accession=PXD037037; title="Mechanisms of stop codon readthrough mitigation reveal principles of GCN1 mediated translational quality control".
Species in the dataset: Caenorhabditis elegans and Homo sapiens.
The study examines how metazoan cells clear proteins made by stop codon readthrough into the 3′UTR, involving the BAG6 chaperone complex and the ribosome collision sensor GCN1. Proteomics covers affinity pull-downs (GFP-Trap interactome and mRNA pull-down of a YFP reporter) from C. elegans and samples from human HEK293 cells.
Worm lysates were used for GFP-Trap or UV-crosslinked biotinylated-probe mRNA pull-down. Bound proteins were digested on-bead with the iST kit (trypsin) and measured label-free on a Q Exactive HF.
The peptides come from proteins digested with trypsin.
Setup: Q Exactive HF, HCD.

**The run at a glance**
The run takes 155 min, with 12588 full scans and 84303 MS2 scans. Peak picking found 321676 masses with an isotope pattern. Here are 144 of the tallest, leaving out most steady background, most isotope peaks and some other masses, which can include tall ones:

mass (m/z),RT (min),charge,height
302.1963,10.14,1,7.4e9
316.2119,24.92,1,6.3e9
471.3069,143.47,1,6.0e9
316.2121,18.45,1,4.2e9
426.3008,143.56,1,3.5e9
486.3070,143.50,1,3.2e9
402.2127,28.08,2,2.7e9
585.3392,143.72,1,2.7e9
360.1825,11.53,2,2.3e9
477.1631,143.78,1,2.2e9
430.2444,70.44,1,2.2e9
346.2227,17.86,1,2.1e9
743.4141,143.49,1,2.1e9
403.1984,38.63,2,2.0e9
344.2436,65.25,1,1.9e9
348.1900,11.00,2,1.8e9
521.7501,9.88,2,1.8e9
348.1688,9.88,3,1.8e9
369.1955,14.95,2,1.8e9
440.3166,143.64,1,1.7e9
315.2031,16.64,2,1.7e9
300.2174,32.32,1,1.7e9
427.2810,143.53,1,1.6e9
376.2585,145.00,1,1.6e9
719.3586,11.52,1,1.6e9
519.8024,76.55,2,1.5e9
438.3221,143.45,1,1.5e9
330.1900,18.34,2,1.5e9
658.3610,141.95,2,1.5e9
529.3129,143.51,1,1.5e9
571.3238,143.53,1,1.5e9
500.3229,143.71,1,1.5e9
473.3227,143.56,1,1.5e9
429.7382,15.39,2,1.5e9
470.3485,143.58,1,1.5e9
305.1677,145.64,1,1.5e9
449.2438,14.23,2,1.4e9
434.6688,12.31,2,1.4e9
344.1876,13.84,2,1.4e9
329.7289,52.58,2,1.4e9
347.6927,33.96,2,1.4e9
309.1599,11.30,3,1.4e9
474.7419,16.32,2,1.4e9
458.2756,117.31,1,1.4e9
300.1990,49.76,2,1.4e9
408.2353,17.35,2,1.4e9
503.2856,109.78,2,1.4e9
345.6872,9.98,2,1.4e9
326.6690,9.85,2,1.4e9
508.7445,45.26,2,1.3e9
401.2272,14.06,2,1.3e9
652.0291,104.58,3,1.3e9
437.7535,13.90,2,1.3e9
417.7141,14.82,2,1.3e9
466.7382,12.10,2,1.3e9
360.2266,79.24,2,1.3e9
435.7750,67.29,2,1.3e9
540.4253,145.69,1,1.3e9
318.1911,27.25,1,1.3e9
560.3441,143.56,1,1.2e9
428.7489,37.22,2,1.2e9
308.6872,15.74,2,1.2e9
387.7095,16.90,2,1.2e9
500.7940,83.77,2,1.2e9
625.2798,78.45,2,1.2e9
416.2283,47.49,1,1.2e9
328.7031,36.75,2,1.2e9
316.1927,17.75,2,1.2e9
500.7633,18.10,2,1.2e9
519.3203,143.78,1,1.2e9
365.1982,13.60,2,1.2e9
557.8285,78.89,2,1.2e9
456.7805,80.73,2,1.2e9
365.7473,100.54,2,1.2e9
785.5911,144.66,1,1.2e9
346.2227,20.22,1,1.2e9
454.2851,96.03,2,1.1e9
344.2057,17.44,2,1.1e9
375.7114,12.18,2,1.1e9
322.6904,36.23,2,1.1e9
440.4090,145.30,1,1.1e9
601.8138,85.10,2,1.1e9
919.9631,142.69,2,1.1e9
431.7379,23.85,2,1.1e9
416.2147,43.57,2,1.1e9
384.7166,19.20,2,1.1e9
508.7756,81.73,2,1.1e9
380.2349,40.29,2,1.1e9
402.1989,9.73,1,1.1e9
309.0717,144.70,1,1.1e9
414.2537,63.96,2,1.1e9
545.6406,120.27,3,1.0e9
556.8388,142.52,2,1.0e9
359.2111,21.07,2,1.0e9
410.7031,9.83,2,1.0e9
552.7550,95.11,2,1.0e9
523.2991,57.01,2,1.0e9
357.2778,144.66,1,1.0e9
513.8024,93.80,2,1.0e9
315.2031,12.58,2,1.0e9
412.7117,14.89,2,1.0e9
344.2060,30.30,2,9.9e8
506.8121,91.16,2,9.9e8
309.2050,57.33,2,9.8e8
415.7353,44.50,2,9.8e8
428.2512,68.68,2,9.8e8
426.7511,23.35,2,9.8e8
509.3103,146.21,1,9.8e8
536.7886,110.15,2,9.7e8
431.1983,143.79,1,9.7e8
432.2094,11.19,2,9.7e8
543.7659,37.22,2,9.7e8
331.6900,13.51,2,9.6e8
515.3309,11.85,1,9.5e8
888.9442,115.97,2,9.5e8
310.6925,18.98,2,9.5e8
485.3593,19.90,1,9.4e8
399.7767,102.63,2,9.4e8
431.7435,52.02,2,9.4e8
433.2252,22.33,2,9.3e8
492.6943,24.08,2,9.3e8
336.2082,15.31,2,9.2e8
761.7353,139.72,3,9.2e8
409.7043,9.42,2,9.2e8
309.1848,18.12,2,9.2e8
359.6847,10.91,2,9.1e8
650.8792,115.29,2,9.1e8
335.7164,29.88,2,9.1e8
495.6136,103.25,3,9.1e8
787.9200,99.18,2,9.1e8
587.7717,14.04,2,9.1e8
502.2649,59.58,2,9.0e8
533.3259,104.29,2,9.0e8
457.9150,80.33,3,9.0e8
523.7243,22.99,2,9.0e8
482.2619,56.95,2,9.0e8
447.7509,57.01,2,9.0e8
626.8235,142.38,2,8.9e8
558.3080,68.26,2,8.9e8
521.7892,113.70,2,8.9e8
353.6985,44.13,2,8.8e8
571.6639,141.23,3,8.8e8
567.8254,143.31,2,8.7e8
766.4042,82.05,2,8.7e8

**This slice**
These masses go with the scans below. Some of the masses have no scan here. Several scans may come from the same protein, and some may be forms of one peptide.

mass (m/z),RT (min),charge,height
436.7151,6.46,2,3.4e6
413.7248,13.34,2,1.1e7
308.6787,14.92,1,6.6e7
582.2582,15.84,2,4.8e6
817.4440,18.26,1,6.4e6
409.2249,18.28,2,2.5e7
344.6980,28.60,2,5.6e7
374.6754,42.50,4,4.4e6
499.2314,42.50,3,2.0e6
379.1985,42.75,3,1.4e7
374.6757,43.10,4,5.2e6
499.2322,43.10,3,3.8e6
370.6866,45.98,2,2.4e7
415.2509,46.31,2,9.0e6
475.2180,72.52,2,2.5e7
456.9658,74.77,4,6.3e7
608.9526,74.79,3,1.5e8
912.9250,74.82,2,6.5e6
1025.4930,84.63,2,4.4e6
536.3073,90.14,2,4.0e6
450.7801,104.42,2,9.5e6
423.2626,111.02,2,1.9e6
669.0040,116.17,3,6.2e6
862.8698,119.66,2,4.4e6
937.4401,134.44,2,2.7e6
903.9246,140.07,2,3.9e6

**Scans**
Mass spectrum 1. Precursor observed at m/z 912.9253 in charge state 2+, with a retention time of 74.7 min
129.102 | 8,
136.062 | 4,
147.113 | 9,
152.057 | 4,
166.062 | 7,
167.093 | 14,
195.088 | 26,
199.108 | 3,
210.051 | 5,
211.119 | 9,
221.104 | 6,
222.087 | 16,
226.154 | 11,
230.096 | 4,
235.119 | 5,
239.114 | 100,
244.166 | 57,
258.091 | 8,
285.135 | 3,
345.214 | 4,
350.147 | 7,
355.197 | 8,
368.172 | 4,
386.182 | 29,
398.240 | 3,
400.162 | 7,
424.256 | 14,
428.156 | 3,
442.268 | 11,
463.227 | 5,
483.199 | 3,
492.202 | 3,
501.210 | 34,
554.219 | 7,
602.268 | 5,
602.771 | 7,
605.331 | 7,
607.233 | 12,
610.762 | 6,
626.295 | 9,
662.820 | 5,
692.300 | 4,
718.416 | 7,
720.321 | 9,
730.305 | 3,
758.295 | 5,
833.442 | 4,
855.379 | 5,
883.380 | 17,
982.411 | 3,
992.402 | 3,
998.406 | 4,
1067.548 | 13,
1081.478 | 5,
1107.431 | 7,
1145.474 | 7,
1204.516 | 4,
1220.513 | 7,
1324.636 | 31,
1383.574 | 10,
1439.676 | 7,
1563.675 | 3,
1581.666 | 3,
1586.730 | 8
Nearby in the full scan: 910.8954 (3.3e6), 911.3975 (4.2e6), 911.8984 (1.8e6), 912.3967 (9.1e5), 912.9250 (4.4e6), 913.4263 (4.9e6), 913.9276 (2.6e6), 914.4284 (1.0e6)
Top candidate: THFDPC(cam)PHDLYPTPK
Assignment confidence: 0.99
Close rivals: none
Protein: Cathepsin B-like cysteine proteinase 6 (cpr-6, P43510)
Assigned peaks: y1-H2O+ at 129.102; y1+ at 147.113; PT internal at 199.108; a2+ at 211.119; b2-H2O+ at 221.104; y2-H2O+ at 226.154; PC(cam)-CO internal at 230.096; PH internal at 235.119; b2+ at 239.114; y2+ at 244.166; PC(cam) internal at 258.091; HF internal at 285.135; y3+ at 345.214; PHD internal at 350.147; b3-H2O+ at 368.172; b3+ at 386.182; HFD internal at 400.162; y4-H2O+ at 424.256; y4+ at 442.268; PHDL internal at 463.227; b4-H2O+ at 483.199; PC(cam)PH internal at 492.202; b4+ at 501.210; b9++ at 554.219; y5+ at 605.331; PC(cam)PHD internal at 607.233; b10++ at 610.762; PHDLY internal at 626.295; y11++ at 662.820; b11++ at 692.300; y6+ at 718.416; b6+ at 758.295; y7+ at 833.442; b8+ at 992.402; y9+ at 1067.548; b9+ at 1107.431; b10+ at 1220.513; y11+ at 1324.636; b11+ at 1383.574; y12+ at 1439.676; b13-H2O+ at 1563.675; b13+ at 1581.666; y13+ at 1586.730

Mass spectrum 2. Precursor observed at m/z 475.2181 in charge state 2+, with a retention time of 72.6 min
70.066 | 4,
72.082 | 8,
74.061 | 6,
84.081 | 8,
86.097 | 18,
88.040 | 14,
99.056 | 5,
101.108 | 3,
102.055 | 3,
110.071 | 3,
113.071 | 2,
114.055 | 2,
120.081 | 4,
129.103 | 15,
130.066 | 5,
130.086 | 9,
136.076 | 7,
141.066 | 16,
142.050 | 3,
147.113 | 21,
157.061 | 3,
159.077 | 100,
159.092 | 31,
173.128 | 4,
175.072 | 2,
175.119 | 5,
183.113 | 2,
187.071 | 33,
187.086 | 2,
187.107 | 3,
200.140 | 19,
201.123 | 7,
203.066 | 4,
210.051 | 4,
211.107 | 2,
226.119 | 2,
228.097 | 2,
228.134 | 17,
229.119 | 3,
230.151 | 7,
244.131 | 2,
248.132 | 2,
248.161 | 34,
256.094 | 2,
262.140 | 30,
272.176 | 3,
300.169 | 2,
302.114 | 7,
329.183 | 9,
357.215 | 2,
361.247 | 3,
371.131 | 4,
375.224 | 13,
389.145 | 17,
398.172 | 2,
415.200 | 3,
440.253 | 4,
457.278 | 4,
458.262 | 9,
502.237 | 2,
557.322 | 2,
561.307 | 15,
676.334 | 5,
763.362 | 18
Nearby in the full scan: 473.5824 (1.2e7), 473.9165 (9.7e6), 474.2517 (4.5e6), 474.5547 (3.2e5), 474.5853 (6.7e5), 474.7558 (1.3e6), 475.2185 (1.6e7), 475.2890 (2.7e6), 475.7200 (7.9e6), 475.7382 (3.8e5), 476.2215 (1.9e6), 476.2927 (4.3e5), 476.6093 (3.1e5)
Top candidate: no reliable match

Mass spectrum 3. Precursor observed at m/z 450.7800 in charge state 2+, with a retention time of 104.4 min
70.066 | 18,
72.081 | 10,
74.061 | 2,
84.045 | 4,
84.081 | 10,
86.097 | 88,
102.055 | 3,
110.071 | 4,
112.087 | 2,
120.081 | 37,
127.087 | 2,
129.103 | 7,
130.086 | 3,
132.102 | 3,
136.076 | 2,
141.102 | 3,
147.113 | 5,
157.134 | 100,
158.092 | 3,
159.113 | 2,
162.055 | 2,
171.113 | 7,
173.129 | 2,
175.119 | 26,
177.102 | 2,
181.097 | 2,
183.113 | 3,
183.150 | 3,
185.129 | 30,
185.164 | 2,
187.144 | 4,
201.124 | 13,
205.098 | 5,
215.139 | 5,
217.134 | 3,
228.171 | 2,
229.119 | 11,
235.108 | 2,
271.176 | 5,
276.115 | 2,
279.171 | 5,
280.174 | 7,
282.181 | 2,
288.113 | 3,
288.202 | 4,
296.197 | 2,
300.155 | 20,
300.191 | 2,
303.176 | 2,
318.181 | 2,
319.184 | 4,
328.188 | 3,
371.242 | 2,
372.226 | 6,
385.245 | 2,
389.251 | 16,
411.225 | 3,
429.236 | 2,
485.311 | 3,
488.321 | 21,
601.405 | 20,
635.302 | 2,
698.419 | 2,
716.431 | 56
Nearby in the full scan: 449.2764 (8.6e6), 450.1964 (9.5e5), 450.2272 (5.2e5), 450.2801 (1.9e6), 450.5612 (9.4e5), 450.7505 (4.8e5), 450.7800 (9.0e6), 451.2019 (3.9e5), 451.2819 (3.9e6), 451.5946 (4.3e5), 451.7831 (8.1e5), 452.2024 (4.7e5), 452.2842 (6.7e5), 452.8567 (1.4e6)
Top candidate: ALDLVTLR
Assignment confidence: 0.99
Close rivals: none
Protein: Septin-type G domain-containing protein (unc-61, Q8I4C9)
Assigned peaks: Imm-V at 72.081; Imm-T at 74.061; Imm-L/I at 86.097; Imm-R-NH3 at 112.087; a2+ at 157.134; y1-NH3+ at 158.092; VT-CO internal at 173.129; y1+ at 175.119; VT-H2O internal at 183.113; b2+ at 185.129; TL-CO internal at 187.144; VT internal at 201.124; TL internal at 215.139; LD internal at 229.119; y2-NH3+ at 271.176; y2+ at 288.202; b3+ at 300.155; DLV internal at 328.188; y3-H2O+ at 371.242; y3-NH3+ at 372.226; y3+ at 389.251; DLVT internal at 429.236; y4+ at 488.321; y5+ at 601.405; y6-H2O+ at 698.419; y6+ at 716.431

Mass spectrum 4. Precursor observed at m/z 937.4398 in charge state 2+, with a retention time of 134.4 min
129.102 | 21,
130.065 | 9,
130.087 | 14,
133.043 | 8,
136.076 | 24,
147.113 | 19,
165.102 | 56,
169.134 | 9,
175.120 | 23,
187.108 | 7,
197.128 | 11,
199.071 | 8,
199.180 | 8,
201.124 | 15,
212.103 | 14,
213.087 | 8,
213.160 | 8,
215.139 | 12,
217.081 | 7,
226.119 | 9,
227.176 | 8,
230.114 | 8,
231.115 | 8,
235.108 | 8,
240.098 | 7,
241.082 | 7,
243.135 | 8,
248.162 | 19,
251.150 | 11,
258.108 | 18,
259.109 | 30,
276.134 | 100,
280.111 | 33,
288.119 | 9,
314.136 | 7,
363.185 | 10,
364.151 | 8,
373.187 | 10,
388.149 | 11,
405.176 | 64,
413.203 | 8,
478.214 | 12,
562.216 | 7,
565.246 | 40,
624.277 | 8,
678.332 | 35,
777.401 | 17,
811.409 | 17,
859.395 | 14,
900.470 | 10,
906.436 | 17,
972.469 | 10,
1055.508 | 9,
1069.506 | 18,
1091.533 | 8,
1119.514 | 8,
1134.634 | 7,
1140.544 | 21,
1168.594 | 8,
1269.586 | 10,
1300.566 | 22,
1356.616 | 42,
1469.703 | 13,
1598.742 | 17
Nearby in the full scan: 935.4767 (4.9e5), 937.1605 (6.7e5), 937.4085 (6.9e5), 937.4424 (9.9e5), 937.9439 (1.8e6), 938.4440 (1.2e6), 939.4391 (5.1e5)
Top candidate: FQEISEAYEVLSDDTK
Assignment confidence: 0.99
Close rivals: none
Protein: DnaJ homolog dnj-10 (dnj-10, Q8TA83)
Assigned peaks: y1-H2O+ at 129.102; y1-NH3+ at 130.087; Imm-Y at 136.076; y1+ at 147.113; SE-H2O internal at 199.071; IS internal at 201.124; VL internal at 213.160; EI-CO internal at 215.139; SE internal at 217.081; QE-CO internal at 230.114; AY internal at 235.108; QE-H2O internal at 240.098; EI internal at 243.135; y2+ at 248.162; QE internal at 258.108; b2-NH3+ at 259.109; b2+ at 276.134; SEA internal at 288.119; y3+ at 363.185; EAY internal at 364.151; b3-NH3+ at 388.149; b3+ at 405.176; y4+ at 478.214; y5+ at 565.246; y6+ at 678.332; y7+ at 777.401; y8+ at 906.436; y9+ at 1069.506; y10+ at 1140.544; y11+ at 1269.586; y12+ at 1356.616; y13+ at 1469.703; y14+ at 1598.742

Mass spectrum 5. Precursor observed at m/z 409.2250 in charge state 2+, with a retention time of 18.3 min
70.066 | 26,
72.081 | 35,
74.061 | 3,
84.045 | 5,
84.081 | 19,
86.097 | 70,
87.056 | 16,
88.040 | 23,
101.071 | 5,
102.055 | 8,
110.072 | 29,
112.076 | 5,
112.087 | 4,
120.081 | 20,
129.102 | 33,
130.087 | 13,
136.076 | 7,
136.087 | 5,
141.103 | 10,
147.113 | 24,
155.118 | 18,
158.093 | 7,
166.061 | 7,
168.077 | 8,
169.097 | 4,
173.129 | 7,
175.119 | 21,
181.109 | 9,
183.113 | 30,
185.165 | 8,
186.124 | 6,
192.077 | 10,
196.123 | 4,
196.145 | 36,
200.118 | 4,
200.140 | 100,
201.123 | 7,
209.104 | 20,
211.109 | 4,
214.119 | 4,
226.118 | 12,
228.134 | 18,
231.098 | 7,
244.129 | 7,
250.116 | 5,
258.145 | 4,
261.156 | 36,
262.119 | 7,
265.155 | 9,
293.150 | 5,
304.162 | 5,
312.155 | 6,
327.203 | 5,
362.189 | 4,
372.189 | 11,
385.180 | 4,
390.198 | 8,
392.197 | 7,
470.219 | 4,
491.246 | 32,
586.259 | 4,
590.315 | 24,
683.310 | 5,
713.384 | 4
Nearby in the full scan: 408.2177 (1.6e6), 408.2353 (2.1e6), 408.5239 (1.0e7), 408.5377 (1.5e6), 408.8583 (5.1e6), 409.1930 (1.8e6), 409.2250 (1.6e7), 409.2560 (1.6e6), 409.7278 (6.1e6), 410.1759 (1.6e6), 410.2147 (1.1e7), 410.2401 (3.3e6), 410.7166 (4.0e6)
Top candidate: NLVTENK
Assignment confidence: 0.98
Close rivals: none
Protein: Hepatocyte growth factor-regulated tyrosine kinase substrate (hgrs-1, Q17796)
Assigned peaks: Imm-V at 72.081; Imm-T at 74.061; Imm-E-H2O at 84.045; Imm-K-NH3 at 84.081; Imm-L/I at 86.097; a1+ at 87.056; Imm-E at 102.055; y1-H2O+ at 129.102; y1-NH3+ at 130.087; y1+ at 147.113; VT-CO internal at 173.129; VT-H2O internal at 183.113; a2+ at 200.140; VT internal at 201.123; b2-NH3+ at 211.109; b2+ at 228.134; TE internal at 231.098; y2-NH3+ at 244.129; y2+ at 261.156; b3+ at 327.203; y3-H2O+ at 372.189; y3+ at 390.198; y4+ at 491.246; y5+ at 590.315

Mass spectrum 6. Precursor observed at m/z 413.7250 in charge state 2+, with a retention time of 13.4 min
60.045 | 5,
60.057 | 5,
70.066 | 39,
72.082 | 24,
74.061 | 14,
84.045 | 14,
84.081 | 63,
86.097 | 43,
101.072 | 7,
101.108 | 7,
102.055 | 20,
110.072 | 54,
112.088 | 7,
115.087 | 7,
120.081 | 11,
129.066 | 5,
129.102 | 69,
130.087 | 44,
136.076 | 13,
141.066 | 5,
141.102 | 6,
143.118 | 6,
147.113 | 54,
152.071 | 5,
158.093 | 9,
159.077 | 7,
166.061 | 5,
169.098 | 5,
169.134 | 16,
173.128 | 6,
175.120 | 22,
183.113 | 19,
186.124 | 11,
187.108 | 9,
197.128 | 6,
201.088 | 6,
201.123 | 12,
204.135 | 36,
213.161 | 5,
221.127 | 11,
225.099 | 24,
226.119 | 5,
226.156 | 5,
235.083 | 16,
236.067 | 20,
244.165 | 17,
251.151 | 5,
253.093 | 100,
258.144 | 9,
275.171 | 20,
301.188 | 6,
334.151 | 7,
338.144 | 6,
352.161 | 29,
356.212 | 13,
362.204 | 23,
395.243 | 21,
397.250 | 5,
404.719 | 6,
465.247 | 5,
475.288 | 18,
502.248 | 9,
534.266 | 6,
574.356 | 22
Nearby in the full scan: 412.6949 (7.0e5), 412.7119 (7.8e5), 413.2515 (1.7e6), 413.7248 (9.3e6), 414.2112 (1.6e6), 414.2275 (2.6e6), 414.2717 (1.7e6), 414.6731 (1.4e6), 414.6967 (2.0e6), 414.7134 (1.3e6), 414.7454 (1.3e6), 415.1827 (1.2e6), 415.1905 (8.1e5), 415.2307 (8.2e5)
Top candidate: DHVLSAGK
Assignment confidence: 0.99
Close rivals: none
Protein: WD_REPEATS_REGION domain-containing protein (CELE_Y45F10D.7, O62477)
Assigned peaks: Imm-S at 60.045; Imm-V at 72.082; Imm-K-NH3 at 84.081; Imm-L/I at 86.097; AG-CO internal at 101.072; Imm-K at 101.108; Imm-H at 110.072; AG internal at 129.066; y1-H2O+ at 129.102; y1-NH3+ at 130.087; SA-H2O internal at 141.066; y1+ at 147.113; SA internal at 159.077; LS-CO internal at 173.128; LS-H2O internal at 183.113; y2-H2O+ at 186.124; y2-NH3+ at 187.108; LS internal at 201.123; y2+ at 204.135; VL internal at 213.161; a2+ at 225.099; b2-H2O+ at 235.083; b2+ at 253.093; y3-NH3+ at 258.144; y3+ at 275.171; b3-H2O+ at 334.151; b3+ at 352.161; y7++ at 356.212; y4+ at 362.204; parent-H2O++ at 404.719; b4+ at 465.247; y5+ at 475.288; b5-H2O+ at 534.266; y6+ at 574.356

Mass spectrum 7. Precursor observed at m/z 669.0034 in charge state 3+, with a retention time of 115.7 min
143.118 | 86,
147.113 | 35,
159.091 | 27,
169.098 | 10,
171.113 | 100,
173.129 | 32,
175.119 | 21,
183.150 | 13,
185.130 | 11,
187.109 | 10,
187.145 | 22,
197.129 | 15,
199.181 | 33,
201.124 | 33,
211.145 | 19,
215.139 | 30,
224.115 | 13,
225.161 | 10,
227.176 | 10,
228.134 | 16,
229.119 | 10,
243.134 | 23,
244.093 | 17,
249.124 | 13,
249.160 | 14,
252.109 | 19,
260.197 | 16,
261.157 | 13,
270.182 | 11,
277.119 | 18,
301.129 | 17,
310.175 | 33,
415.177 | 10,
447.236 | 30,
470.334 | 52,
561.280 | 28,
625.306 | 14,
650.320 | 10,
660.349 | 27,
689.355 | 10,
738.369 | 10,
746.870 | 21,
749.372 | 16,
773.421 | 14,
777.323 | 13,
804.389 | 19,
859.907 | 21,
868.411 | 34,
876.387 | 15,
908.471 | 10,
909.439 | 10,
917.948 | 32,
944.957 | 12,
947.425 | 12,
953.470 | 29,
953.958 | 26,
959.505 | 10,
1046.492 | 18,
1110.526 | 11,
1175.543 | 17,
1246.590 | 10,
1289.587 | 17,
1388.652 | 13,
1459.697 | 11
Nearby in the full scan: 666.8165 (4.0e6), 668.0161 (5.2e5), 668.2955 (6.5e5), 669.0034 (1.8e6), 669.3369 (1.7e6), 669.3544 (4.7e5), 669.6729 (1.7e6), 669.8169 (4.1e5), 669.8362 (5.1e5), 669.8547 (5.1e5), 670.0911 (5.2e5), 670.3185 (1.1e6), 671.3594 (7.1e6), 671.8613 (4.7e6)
Top candidate: VAVQDDRFDWLVNHYK
Assignment confidence: 0.99
Close rivals: none
Protein: Obg-like ATPase 1 (ola-1, P91917)
Assigned peaks: a2+ at 143.118; y1+ at 147.113; Imm-W at 159.091; b2+ at 171.113; NH-CO internal at 224.115; VQ internal at 228.134; QD internal at 244.093; NH internal at 252.109; b3+ at 270.182; HY internal at 301.129; y2+ at 310.175; y3+ at 447.236; y4+ at 561.280; y5+ at 660.349; y10++ at 689.355; y11-NH3++ at 738.369; y11++ at 746.870; y6+ at 773.421; y12++ at 804.389; y13-NH3++ at 859.907; y13++ at 868.411; y14-NH3++ at 909.439; y14++ at 917.948; y15-NH3++ at 944.957; y15++ at 953.470; y7+ at 959.505; b9+ at 1046.492

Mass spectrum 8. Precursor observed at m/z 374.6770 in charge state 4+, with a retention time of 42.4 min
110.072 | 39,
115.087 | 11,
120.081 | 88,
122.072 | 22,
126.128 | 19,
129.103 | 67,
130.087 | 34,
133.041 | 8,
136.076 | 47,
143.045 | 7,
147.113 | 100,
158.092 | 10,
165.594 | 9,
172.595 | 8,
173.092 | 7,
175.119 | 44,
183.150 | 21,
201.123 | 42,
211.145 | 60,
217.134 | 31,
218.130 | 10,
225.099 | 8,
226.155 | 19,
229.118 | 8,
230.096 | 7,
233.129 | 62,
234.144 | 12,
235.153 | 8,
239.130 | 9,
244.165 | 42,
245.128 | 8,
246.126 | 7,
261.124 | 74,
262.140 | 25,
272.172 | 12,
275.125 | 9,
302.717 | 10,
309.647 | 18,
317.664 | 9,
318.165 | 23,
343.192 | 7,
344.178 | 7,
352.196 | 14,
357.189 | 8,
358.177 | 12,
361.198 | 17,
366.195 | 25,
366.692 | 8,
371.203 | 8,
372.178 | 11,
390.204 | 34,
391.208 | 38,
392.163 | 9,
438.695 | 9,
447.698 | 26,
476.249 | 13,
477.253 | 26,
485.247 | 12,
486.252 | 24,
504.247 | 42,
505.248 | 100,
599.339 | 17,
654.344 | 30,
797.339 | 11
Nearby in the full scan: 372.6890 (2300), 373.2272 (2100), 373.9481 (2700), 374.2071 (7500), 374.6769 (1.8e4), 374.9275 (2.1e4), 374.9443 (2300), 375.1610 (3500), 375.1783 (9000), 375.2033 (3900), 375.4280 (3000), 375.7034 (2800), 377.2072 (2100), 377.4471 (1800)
Top candidate: PYPFPPC(cam)EHHSK
Assignment confidence: 0.99
Close rivals: none
Protein: Cathepsin B-like cysteine proteinase 6 (cpr-6, P43510)
Assigned peaks: Imm-H at 110.072; Imm-F at 120.081; y1-H2O+ at 129.103; y1-NH3+ at 130.087; Imm-Y at 136.076; y1+ at 147.113; PF-CO internal at 217.134; HS internal at 225.099; a2+ at 233.129; y2+ at 234.144; PF internal at 245.128; y4-NH3++ at 246.126; b2+ at 261.124; HH internal at 275.125; y10++++ at 309.647; b3+ at 358.177; y3+ at 371.203; y7-H2O++ at 438.695; y7++ at 447.698; a4+ at 477.253; b4+ at 505.248; y6+ at 797.339

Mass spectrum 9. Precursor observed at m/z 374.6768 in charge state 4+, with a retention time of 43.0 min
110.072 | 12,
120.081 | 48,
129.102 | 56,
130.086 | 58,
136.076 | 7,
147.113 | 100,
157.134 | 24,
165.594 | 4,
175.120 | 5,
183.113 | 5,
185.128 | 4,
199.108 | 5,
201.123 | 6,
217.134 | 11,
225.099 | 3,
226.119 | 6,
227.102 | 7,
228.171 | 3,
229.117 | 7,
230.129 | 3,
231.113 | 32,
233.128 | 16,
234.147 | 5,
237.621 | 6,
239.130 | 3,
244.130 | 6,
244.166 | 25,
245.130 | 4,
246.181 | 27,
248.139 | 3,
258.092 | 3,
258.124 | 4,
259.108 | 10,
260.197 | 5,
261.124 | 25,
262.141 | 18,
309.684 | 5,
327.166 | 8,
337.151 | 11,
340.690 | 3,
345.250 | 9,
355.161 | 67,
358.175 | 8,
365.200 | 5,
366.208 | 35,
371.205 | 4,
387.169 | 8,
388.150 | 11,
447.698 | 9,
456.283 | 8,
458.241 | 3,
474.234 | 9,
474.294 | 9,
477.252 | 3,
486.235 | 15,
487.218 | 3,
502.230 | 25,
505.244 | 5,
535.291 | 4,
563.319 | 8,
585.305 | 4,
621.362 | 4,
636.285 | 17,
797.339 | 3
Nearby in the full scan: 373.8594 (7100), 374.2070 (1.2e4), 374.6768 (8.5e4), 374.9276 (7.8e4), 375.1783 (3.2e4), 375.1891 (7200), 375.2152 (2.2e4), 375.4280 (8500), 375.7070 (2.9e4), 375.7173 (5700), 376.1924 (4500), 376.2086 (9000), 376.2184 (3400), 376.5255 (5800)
The same precursor as scan 8. Recurring here: that scan's b2+, b3+, b4+, y1+, y2+, y3+, y6+ and y7++.
Top candidate: PYPFPPC(cam)EHHSK
Assignment confidence: 0.99
Close rivals: none
Protein: Cathepsin B-like cysteine proteinase 6 (cpr-6, P43510)
Assigned peaks: Imm-H at 110.072; Imm-F at 120.081; y1-H2O+ at 129.102; y1-NH3+ at 130.086; Imm-Y at 136.076; y1+ at 147.113; a2+ at 233.128; y2+ at 234.147; b2+ at 261.124; b3+ at 358.175; y3+ at 371.205; y7++ at 447.698; a4+ at 477.252; y8-H2O++ at 487.218; b4+ at 505.244; y6+ at 797.339

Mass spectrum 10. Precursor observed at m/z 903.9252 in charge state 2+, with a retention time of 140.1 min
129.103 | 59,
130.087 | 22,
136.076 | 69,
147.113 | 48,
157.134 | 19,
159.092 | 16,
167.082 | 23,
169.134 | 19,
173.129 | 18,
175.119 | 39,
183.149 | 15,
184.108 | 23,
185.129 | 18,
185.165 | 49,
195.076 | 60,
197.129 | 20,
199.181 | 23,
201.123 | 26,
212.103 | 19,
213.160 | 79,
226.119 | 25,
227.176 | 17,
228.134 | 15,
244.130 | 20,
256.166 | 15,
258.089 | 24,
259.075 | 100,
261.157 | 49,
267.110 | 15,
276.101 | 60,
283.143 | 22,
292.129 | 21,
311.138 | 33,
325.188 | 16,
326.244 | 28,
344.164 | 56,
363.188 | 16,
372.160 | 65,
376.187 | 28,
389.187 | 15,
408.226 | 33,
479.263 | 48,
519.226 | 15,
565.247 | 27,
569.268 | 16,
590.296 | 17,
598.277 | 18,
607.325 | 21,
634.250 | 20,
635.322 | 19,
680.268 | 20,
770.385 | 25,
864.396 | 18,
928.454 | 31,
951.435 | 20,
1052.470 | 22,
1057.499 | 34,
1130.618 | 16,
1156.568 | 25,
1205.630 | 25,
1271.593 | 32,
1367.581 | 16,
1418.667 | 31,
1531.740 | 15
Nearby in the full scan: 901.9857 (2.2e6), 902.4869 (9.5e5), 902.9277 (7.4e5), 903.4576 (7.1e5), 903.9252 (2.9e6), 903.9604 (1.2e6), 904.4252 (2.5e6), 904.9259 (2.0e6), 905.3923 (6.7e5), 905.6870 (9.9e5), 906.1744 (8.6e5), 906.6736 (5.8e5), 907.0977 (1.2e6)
Top candidate: QM(ox)IFDVESAYQAFNK
Assignment confidence: 0.99
Close rivals: none
Protein: Vacuolar protein sorting-associated protein 28 homolog (vps-28, Q9NA26)
Assigned peaks: y1-H2O+ at 129.103; y1-NH3+ at 130.087; Imm-Y at 136.076; y1+ at 147.113; b2-CH4SO+ at 212.103; y2-NH3+ at 244.130; b2-H2O+ at 258.089; b2-NH3+ at 259.075; y2+ at 261.157; b2+ at 276.101; YQ internal at 292.129; b3-CH4SO+ at 325.188; b3-NH3+ at 372.160; IFD internal at 376.187; b3+ at 389.187; y3+ at 408.226; y4+ at 479.263; b4-NH3+ at 519.226; y5-NH3+ at 590.296; y5+ at 607.325; b5-NH3+ at 634.250; y6+ at 770.385; y8+ at 928.454; y9+ at 1057.499; y10+ at 1156.568; y11+ at 1271.593; y12+ at 1418.667; y13+ at 1531.740
Another precursor seems to contribute: VLLLDEATSALDSDSEK/2 at m/z 903.46, with b2+ at 213.160; b3+ at 326.244; y3+ at 363.188; y5+ at 565.247; y8+ at 864.396; y9+ at 951.435; y13+ at 1367.581

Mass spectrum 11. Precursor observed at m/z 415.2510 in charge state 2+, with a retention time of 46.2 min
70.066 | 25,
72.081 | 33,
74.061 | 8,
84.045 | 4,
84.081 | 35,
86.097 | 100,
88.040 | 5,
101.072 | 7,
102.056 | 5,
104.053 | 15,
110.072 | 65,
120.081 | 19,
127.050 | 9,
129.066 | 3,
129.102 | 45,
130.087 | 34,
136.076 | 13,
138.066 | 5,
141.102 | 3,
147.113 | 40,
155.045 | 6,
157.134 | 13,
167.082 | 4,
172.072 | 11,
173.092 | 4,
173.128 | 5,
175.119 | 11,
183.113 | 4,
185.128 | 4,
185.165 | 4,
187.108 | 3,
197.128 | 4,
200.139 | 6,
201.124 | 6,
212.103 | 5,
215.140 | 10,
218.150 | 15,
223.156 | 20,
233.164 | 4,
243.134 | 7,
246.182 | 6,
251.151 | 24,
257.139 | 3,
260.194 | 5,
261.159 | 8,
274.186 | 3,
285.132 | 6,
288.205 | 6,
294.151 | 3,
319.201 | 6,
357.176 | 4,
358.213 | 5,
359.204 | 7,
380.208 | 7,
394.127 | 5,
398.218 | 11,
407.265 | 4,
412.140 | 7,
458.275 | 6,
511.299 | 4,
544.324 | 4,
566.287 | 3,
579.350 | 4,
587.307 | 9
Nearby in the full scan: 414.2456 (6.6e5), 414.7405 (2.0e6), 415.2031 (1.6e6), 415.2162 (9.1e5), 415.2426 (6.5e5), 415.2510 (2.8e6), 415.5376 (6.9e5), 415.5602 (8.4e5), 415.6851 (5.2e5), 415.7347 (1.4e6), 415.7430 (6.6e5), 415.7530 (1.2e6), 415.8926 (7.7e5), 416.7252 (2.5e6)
Top candidate: HLFLTAK
Assignment confidence: 0.95
Close rivals: none
Protein: Obg-like ATPase 1 (ola-1, P91917)
Assigned peaks: Imm-T at 74.061; Imm-K-NH3 at 84.081; Imm-L/I at 86.097; Imm-H at 110.072; Imm-F at 120.081; y1-H2O+ at 129.102; y1-NH3+ at 130.087; y1+ at 147.113; TA internal at 173.092; LT-H2O internal at 197.128; y2-H2O+ at 200.139; y2-NH3+ at 201.124; LT internal at 215.140; y2+ at 218.150; a2+ at 223.156; LF-CO internal at 233.164; b2+ at 251.151; LF internal at 261.159; y3+ at 319.201; b3-H2O+ at 380.208; b3+ at 398.218; b4+ at 511.299; y5+ at 579.350

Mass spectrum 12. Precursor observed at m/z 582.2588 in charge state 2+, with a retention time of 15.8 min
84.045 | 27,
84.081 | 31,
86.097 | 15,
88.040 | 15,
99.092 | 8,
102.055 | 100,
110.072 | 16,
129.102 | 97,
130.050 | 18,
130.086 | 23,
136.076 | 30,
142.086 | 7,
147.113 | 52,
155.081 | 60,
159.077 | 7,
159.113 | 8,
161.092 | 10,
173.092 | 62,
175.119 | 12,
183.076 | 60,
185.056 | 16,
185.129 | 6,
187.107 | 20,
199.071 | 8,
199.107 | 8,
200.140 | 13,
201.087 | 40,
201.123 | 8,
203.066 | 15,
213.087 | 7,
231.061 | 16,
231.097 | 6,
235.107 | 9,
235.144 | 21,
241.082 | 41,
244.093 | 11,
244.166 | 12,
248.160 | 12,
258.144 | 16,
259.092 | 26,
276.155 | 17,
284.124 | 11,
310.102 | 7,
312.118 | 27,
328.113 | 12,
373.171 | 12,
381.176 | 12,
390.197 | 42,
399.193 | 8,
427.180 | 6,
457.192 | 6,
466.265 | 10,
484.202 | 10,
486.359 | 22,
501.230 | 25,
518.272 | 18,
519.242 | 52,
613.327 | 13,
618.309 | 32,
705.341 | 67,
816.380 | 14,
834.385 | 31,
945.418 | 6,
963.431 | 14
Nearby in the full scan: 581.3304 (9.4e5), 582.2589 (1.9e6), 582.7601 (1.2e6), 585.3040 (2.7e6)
Top candidate: EAEESVENEK
Assignment confidence: 0.99
Close rivals: none
Protein: Inheritance of peroxisomes protein 1 (spg-20, O44735)
Assigned peaks: Imm-E-H2O at 84.045; Imm-K-NH3 at 84.081; a1+ at 102.055; y1-H2O+ at 129.102; y1-NH3+ at 130.086; y1+ at 147.113; SV-CO internal at 159.113; a2+ at 173.092; b2-H2O+ at 183.076; SV internal at 187.107; b2+ at 201.087; EE-CO internal at 231.097; EE-H2O internal at 241.082; EN internal at 244.093; y2-H2O+ at 258.144; EE internal at 259.092; y2+ at 276.155; b3-H2O+ at 312.118; y3-NH3+ at 373.171; y3+ at 390.197; y4-H2O+ at 501.230; y4+ at 519.242; y5+ at 618.309; y6+ at 705.341; y7-H2O+ at 816.380; y7+ at 834.385; y8-H2O+ at 945.418; y8+ at 963.431

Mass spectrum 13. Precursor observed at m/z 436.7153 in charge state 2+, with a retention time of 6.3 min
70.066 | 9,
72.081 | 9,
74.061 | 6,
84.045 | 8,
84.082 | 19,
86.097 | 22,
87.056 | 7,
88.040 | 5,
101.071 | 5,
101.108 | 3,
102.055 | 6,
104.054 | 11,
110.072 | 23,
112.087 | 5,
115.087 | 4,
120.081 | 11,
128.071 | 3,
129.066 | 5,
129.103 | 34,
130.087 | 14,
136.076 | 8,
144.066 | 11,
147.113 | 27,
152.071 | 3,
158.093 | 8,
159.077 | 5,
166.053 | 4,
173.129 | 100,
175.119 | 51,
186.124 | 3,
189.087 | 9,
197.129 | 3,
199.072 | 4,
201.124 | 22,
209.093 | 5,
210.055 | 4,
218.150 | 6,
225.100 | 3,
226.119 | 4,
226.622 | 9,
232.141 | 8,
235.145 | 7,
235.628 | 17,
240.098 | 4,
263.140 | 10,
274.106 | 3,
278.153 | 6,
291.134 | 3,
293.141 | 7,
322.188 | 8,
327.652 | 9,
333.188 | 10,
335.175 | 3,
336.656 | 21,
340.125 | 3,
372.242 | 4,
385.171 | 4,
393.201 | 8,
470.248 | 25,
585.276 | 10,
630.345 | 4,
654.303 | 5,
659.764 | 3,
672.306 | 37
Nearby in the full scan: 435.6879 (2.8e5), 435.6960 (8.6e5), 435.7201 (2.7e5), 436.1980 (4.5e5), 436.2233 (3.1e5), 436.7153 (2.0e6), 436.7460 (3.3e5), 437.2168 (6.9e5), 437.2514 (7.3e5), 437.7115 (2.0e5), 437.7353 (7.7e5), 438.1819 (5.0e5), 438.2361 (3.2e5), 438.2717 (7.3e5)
Top candidate: SLSDHTGR
Assignment confidence: 0.99
Close rivals: none
Protein: Septin-type G domain-containing protein (unc-61, Q8I4C9)
Assigned peaks: Imm-T at 74.061; Imm-L/I at 86.097; Imm-D at 88.040; Imm-H at 110.072; Imm-R-NH3 at 112.087; y1-NH3+ at 158.093; TG internal at 159.077; a2+ at 173.129; y1+ at 175.119; b2+ at 201.124; y4-H2O++ at 226.622; y2+ at 232.141; y4++ at 235.628; y5++ at 293.141; y6-H2O++ at 327.652; y3+ at 333.188; y6++ at 336.656; SDH internal at 340.125; b4-H2O+ at 385.171; y7++ at 393.201; y4+ at 470.248; y5+ at 585.276; y6-H2O+ at 654.303; y6+ at 672.306

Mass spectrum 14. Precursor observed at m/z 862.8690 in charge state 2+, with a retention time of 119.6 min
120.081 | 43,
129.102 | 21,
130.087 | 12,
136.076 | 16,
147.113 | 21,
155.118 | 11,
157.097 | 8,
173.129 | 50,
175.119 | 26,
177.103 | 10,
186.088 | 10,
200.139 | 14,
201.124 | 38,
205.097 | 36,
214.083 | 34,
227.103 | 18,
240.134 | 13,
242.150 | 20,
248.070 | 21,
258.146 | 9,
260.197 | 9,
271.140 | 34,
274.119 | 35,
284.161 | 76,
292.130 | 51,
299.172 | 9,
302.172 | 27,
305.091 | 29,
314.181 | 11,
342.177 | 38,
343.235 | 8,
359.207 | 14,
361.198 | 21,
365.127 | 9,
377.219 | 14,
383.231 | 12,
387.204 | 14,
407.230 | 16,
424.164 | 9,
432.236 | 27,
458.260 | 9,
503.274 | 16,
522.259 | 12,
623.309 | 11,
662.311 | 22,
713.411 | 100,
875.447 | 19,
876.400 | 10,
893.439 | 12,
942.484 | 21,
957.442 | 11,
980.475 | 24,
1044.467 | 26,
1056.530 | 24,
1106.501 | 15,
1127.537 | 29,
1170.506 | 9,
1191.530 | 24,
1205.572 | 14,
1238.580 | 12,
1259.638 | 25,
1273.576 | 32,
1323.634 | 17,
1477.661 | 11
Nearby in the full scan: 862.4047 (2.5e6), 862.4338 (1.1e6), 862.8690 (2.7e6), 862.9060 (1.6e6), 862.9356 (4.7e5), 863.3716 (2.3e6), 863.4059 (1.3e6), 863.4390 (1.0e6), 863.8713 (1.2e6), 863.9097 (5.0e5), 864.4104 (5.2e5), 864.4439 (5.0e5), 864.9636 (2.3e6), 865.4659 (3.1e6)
Top candidate: SC(cam)GFGC(cam)NGGDPLAAWR
Assignment confidence: 0.99
Close rivals: none
Protein: Cathepsin B-like cysteine proteinase 6 (cpr-6, P43510)
Assigned peaks: Imm-F at 120.081; y1+ at 175.119; b2+ at 248.070; b3+ at 305.091; y2+ at 361.198; C(cam)GF internal at 365.127; y3+ at 432.236; y4+ at 503.274; y6+ at 713.411; y9+ at 942.484; y10+ at 1056.530; y12+ at 1273.576; y14+ at 1477.661

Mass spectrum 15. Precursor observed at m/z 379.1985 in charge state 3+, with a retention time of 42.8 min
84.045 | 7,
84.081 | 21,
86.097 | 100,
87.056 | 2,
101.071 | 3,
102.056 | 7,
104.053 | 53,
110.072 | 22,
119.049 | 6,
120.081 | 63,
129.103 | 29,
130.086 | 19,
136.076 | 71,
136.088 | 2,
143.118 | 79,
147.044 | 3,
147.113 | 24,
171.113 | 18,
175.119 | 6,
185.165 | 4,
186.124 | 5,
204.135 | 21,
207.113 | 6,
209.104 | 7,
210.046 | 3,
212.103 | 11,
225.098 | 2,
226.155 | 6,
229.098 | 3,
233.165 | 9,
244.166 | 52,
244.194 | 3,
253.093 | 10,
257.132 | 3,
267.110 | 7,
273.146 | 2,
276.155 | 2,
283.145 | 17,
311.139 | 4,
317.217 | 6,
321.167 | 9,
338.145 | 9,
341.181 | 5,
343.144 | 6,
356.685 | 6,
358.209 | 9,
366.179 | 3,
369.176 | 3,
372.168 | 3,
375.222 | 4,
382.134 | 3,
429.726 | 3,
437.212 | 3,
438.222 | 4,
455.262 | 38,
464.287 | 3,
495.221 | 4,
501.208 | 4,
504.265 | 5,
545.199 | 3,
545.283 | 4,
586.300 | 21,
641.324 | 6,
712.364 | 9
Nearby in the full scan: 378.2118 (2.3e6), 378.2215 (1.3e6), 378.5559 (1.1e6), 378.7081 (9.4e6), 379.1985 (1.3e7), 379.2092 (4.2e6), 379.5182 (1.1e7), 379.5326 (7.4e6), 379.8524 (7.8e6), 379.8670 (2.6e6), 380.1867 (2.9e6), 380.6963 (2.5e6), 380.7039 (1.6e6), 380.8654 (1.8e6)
Top candidate: IFYAHEVEK
Assignment confidence: 0.99
Close rivals: none
Protein: Arginase (argn-1, A0A1X7RC97)
Assigned peaks: Imm-E-H2O at 84.045; Imm-K-NH3 at 84.081; Imm-L/I at 86.097; Imm-E at 102.056; Imm-H at 110.072; Imm-F at 120.081; y1-H2O+ at 129.103; y1-NH3+ at 130.086; Imm-Y at 136.076; y1+ at 147.113; AH internal at 209.104; a2+ at 233.165; HE internal at 267.110; y2+ at 276.155; FY-CO internal at 283.145; FY internal at 311.139; y5++ at 321.167; AHE internal at 338.145; y6++ at 356.685; HEV internal at 366.179; YAH internal at 372.168; y3+ at 375.222; AHEV internal at 437.212; y7++ at 438.222; HEVE internal at 495.221; YAHE internal at 501.208; y4+ at 504.265; y5+ at 641.324; y6+ at 712.364

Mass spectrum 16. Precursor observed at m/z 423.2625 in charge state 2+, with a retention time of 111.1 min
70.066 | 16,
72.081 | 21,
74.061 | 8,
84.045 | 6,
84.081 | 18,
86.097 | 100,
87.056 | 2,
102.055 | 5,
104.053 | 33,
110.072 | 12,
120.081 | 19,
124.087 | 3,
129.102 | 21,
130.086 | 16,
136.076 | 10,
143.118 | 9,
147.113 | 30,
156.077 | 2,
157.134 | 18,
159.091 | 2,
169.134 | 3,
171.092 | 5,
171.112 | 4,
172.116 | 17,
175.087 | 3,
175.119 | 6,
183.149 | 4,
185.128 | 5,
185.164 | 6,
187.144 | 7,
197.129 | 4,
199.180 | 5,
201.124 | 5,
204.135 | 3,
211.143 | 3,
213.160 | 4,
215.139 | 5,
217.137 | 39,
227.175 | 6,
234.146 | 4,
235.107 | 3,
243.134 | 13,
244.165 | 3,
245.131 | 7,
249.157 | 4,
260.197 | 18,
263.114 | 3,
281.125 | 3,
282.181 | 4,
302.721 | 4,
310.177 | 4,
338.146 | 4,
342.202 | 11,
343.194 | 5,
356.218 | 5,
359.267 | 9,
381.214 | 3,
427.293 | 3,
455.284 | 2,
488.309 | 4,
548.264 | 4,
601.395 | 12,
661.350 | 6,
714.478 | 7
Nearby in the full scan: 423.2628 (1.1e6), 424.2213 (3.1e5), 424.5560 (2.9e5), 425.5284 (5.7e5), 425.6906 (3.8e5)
Top candidate: MLLEVLK
Assignment confidence: 0.95
Close rivals: none
Protein: WD_REPEATS_REGION domain-containing protein (CELE_Y45F10D.7, O62477)
Assigned peaks: Imm-V at 72.081; Imm-E-H2O at 84.045; Imm-K-NH3 at 84.081; Imm-L/I at 86.097; Imm-E at 102.055; Imm-M at 104.053; y1-H2O+ at 129.102; y1-NH3+ at 130.086; y1+ at 147.113; VL-CO internal at 185.164; LL-CO internal at 199.180; VL internal at 213.160; LE-CO internal at 215.139; a2+ at 217.137; LL internal at 227.175; LE internal at 243.134; b2+ at 245.131; y2+ at 260.197; LEV internal at 342.202; LLE internal at 356.218; y3+ at 359.267; LLEV internal at 455.284; y4+ at 488.309; y5+ at 601.395; y6+ at 714.478

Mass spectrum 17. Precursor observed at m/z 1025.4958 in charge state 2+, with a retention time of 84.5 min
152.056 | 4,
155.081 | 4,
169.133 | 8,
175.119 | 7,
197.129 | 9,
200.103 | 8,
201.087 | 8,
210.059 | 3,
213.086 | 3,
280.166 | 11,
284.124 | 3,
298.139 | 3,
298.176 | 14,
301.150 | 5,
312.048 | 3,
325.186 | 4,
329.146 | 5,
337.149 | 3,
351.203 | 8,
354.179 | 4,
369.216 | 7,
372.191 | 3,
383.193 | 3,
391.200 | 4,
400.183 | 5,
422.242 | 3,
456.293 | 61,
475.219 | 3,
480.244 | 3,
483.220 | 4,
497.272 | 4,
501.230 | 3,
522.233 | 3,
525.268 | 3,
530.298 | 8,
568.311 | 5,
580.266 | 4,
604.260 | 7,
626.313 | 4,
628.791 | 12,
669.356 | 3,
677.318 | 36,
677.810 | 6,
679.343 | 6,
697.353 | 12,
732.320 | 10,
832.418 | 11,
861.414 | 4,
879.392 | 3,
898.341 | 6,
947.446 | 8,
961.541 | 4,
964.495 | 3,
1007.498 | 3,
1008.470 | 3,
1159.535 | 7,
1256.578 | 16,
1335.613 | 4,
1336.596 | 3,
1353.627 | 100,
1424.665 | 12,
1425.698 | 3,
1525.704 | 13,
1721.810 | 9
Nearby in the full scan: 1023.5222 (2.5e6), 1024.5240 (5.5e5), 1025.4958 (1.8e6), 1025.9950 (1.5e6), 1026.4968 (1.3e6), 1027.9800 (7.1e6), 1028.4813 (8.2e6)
Top candidate: GAAEPVTAPPPDDSSSDPLAR
Assignment confidence: 0.99
Close rivals: none
Protein: Hepatocyte growth factor-regulated tyrosine kinase substrate (hgrs-1, Q17796)
Assigned peaks: PV-CO internal at 169.133; y1+ at 175.119; PV internal at 197.129; b3+ at 200.103; AE internal at 201.087; PD internal at 213.086; PVT-H2O internal at 280.166; AEP internal at 298.139; PVT internal at 298.176; a4+ at 301.150; b4+ at 329.146; PVTA internal at 369.216; y4+ at 456.293; a6+ at 497.272; b6+ at 525.268; y11++ at 580.266; b7+ at 626.313; y12++ at 628.791; a8+ at 669.356; y13++ at 677.318; b8-H2O+ at 679.343; b8+ at 697.353; y8+ at 832.418; y17++ at 861.414; y9+ at 947.446; y11+ at 1159.535; y12+ at 1256.578; y13-H2O+ at 1335.613; y13-NH3+ at 1336.596; y13+ at 1353.627; y14+ at 1424.665; y15+ at 1525.704

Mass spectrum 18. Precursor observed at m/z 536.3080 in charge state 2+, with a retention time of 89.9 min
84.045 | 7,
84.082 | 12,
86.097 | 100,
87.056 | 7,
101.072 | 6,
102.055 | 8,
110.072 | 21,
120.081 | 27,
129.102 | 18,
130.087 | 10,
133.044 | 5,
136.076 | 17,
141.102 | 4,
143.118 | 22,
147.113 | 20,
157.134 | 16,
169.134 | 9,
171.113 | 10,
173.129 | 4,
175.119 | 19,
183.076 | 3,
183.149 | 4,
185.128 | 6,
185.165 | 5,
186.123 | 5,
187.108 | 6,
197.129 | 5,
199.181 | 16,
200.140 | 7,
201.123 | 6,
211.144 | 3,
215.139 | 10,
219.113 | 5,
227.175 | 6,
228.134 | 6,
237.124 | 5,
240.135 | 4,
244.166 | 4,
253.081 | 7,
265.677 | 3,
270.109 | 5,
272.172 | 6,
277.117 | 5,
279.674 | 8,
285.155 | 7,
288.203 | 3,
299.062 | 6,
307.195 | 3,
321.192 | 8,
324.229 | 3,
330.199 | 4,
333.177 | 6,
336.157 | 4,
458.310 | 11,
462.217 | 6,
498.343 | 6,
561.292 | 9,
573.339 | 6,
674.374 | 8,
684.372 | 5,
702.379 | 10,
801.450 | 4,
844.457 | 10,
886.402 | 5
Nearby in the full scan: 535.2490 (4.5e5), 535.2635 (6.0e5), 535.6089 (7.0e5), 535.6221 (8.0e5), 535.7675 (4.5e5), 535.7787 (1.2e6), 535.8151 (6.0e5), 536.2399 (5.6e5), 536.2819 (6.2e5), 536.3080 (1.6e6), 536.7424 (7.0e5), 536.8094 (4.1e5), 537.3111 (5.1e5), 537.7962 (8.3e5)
Top candidate: GLNLIVEGEK
Assignment confidence: 0.99
Close rivals: none
Protein: Inheritance of peroxisomes protein 1 (spg-20, O44735)
Assigned peaks: Imm-E-H2O at 84.045; Imm-K-NH3 at 84.082; Imm-L/I at 86.097; Imm-N at 87.056; Imm-E at 102.055; y1-H2O+ at 129.102; y1-NH3+ at 130.087; a2+ at 143.118; y1+ at 147.113; b2+ at 171.113; b3+ at 285.155; y3+ at 333.177; y4+ at 462.217; y5+ at 561.292; y6+ at 674.374

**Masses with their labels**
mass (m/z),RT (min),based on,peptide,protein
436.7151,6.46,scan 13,SLSDHTGR,unc-61
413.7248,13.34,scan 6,DHVLSAGK,WD_REPEATS_REGION domain-containing protein (O62477)
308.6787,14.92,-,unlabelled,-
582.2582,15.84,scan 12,EAEESVENEK,spg-20
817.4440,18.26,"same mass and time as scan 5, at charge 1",NLVTENK,hgrs-1
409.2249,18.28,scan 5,NLVTENK,hgrs-1
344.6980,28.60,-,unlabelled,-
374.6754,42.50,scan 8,PYPFPPC(cam)EHHSK,cpr-6
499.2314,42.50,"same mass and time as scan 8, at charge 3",PYPFPPC(cam)EHHSK,cpr-6
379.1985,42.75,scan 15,IFYAHEVEK,argn-1
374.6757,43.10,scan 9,PYPFPPC(cam)EHHSK,cpr-6
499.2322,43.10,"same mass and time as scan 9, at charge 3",PYPFPPC(cam)EHHSK,cpr-6
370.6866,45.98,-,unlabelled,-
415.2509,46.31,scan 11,HLFLTAK,ola-1
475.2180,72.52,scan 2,unlabelled,-
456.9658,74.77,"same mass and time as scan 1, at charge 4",THFDPC(cam)PHDLYPTPK,cpr-6
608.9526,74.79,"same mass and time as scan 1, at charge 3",THFDPC(cam)PHDLYPTPK,cpr-6
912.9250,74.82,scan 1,THFDPC(cam)PHDLYPTPK,cpr-6
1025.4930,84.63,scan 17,GAAEPVTAPPPDDSSSDPLAR,hgrs-1
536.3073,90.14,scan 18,GLNLIVEGEK,spg-20
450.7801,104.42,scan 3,ALDLVTLR,unc-61
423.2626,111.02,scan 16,MLLEVLK,WD_REPEATS_REGION domain-containing protein (O62477)
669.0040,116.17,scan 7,VAVQDDRFDWLVNHYK,ola-1
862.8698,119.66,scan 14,SC(cam)GFGC(cam)NGGDPLAAWR,cpr-6
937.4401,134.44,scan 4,FQEISEAYEVLSDDTK,dnj-10
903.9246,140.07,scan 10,QM(ox)IFDVESAYQAFNK,vps-28

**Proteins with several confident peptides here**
- Scans 1, 8, 9 and 14: 3 peptides of Cathepsin B-like cysteine proteinase 6 (cpr-6, P43510). These scans cover residues 169-184, 205-216 and 218-232 of its 379 residues.
- Scans 3 and 13: 2 peptides of Septin-type G domain-containing protein (unc-61, Q8I4C9). These scans cover residues 134-141 and 290-297 of its 530 residues.
- Scans 5 and 17: 2 peptides of Hepatocyte growth factor-regulated tyrosine kinase substrate (hgrs-1, Q17796). These scans cover residues 91-97 and 298-318 of its 729 residues.
- Scans 6 and 16: 2 peptides of WD_REPEATS_REGION domain-containing protein (CELE_Y45F10D.7, O62477). These scans cover residues 332-339 and 845-851 of its 924 residues.
- Scans 7 and 11: 2 peptides of Obg-like ATPase 1 (ola-1, P91917). These scans cover residues 63-78 and 214-220 of its 395 residues.
- Scans 12 and 18: 2 peptides of Inheritance of peroxisomes protein 1 (spg-20, O44735). These scans cover residues 47-56 and 98-107 of its 476 residues.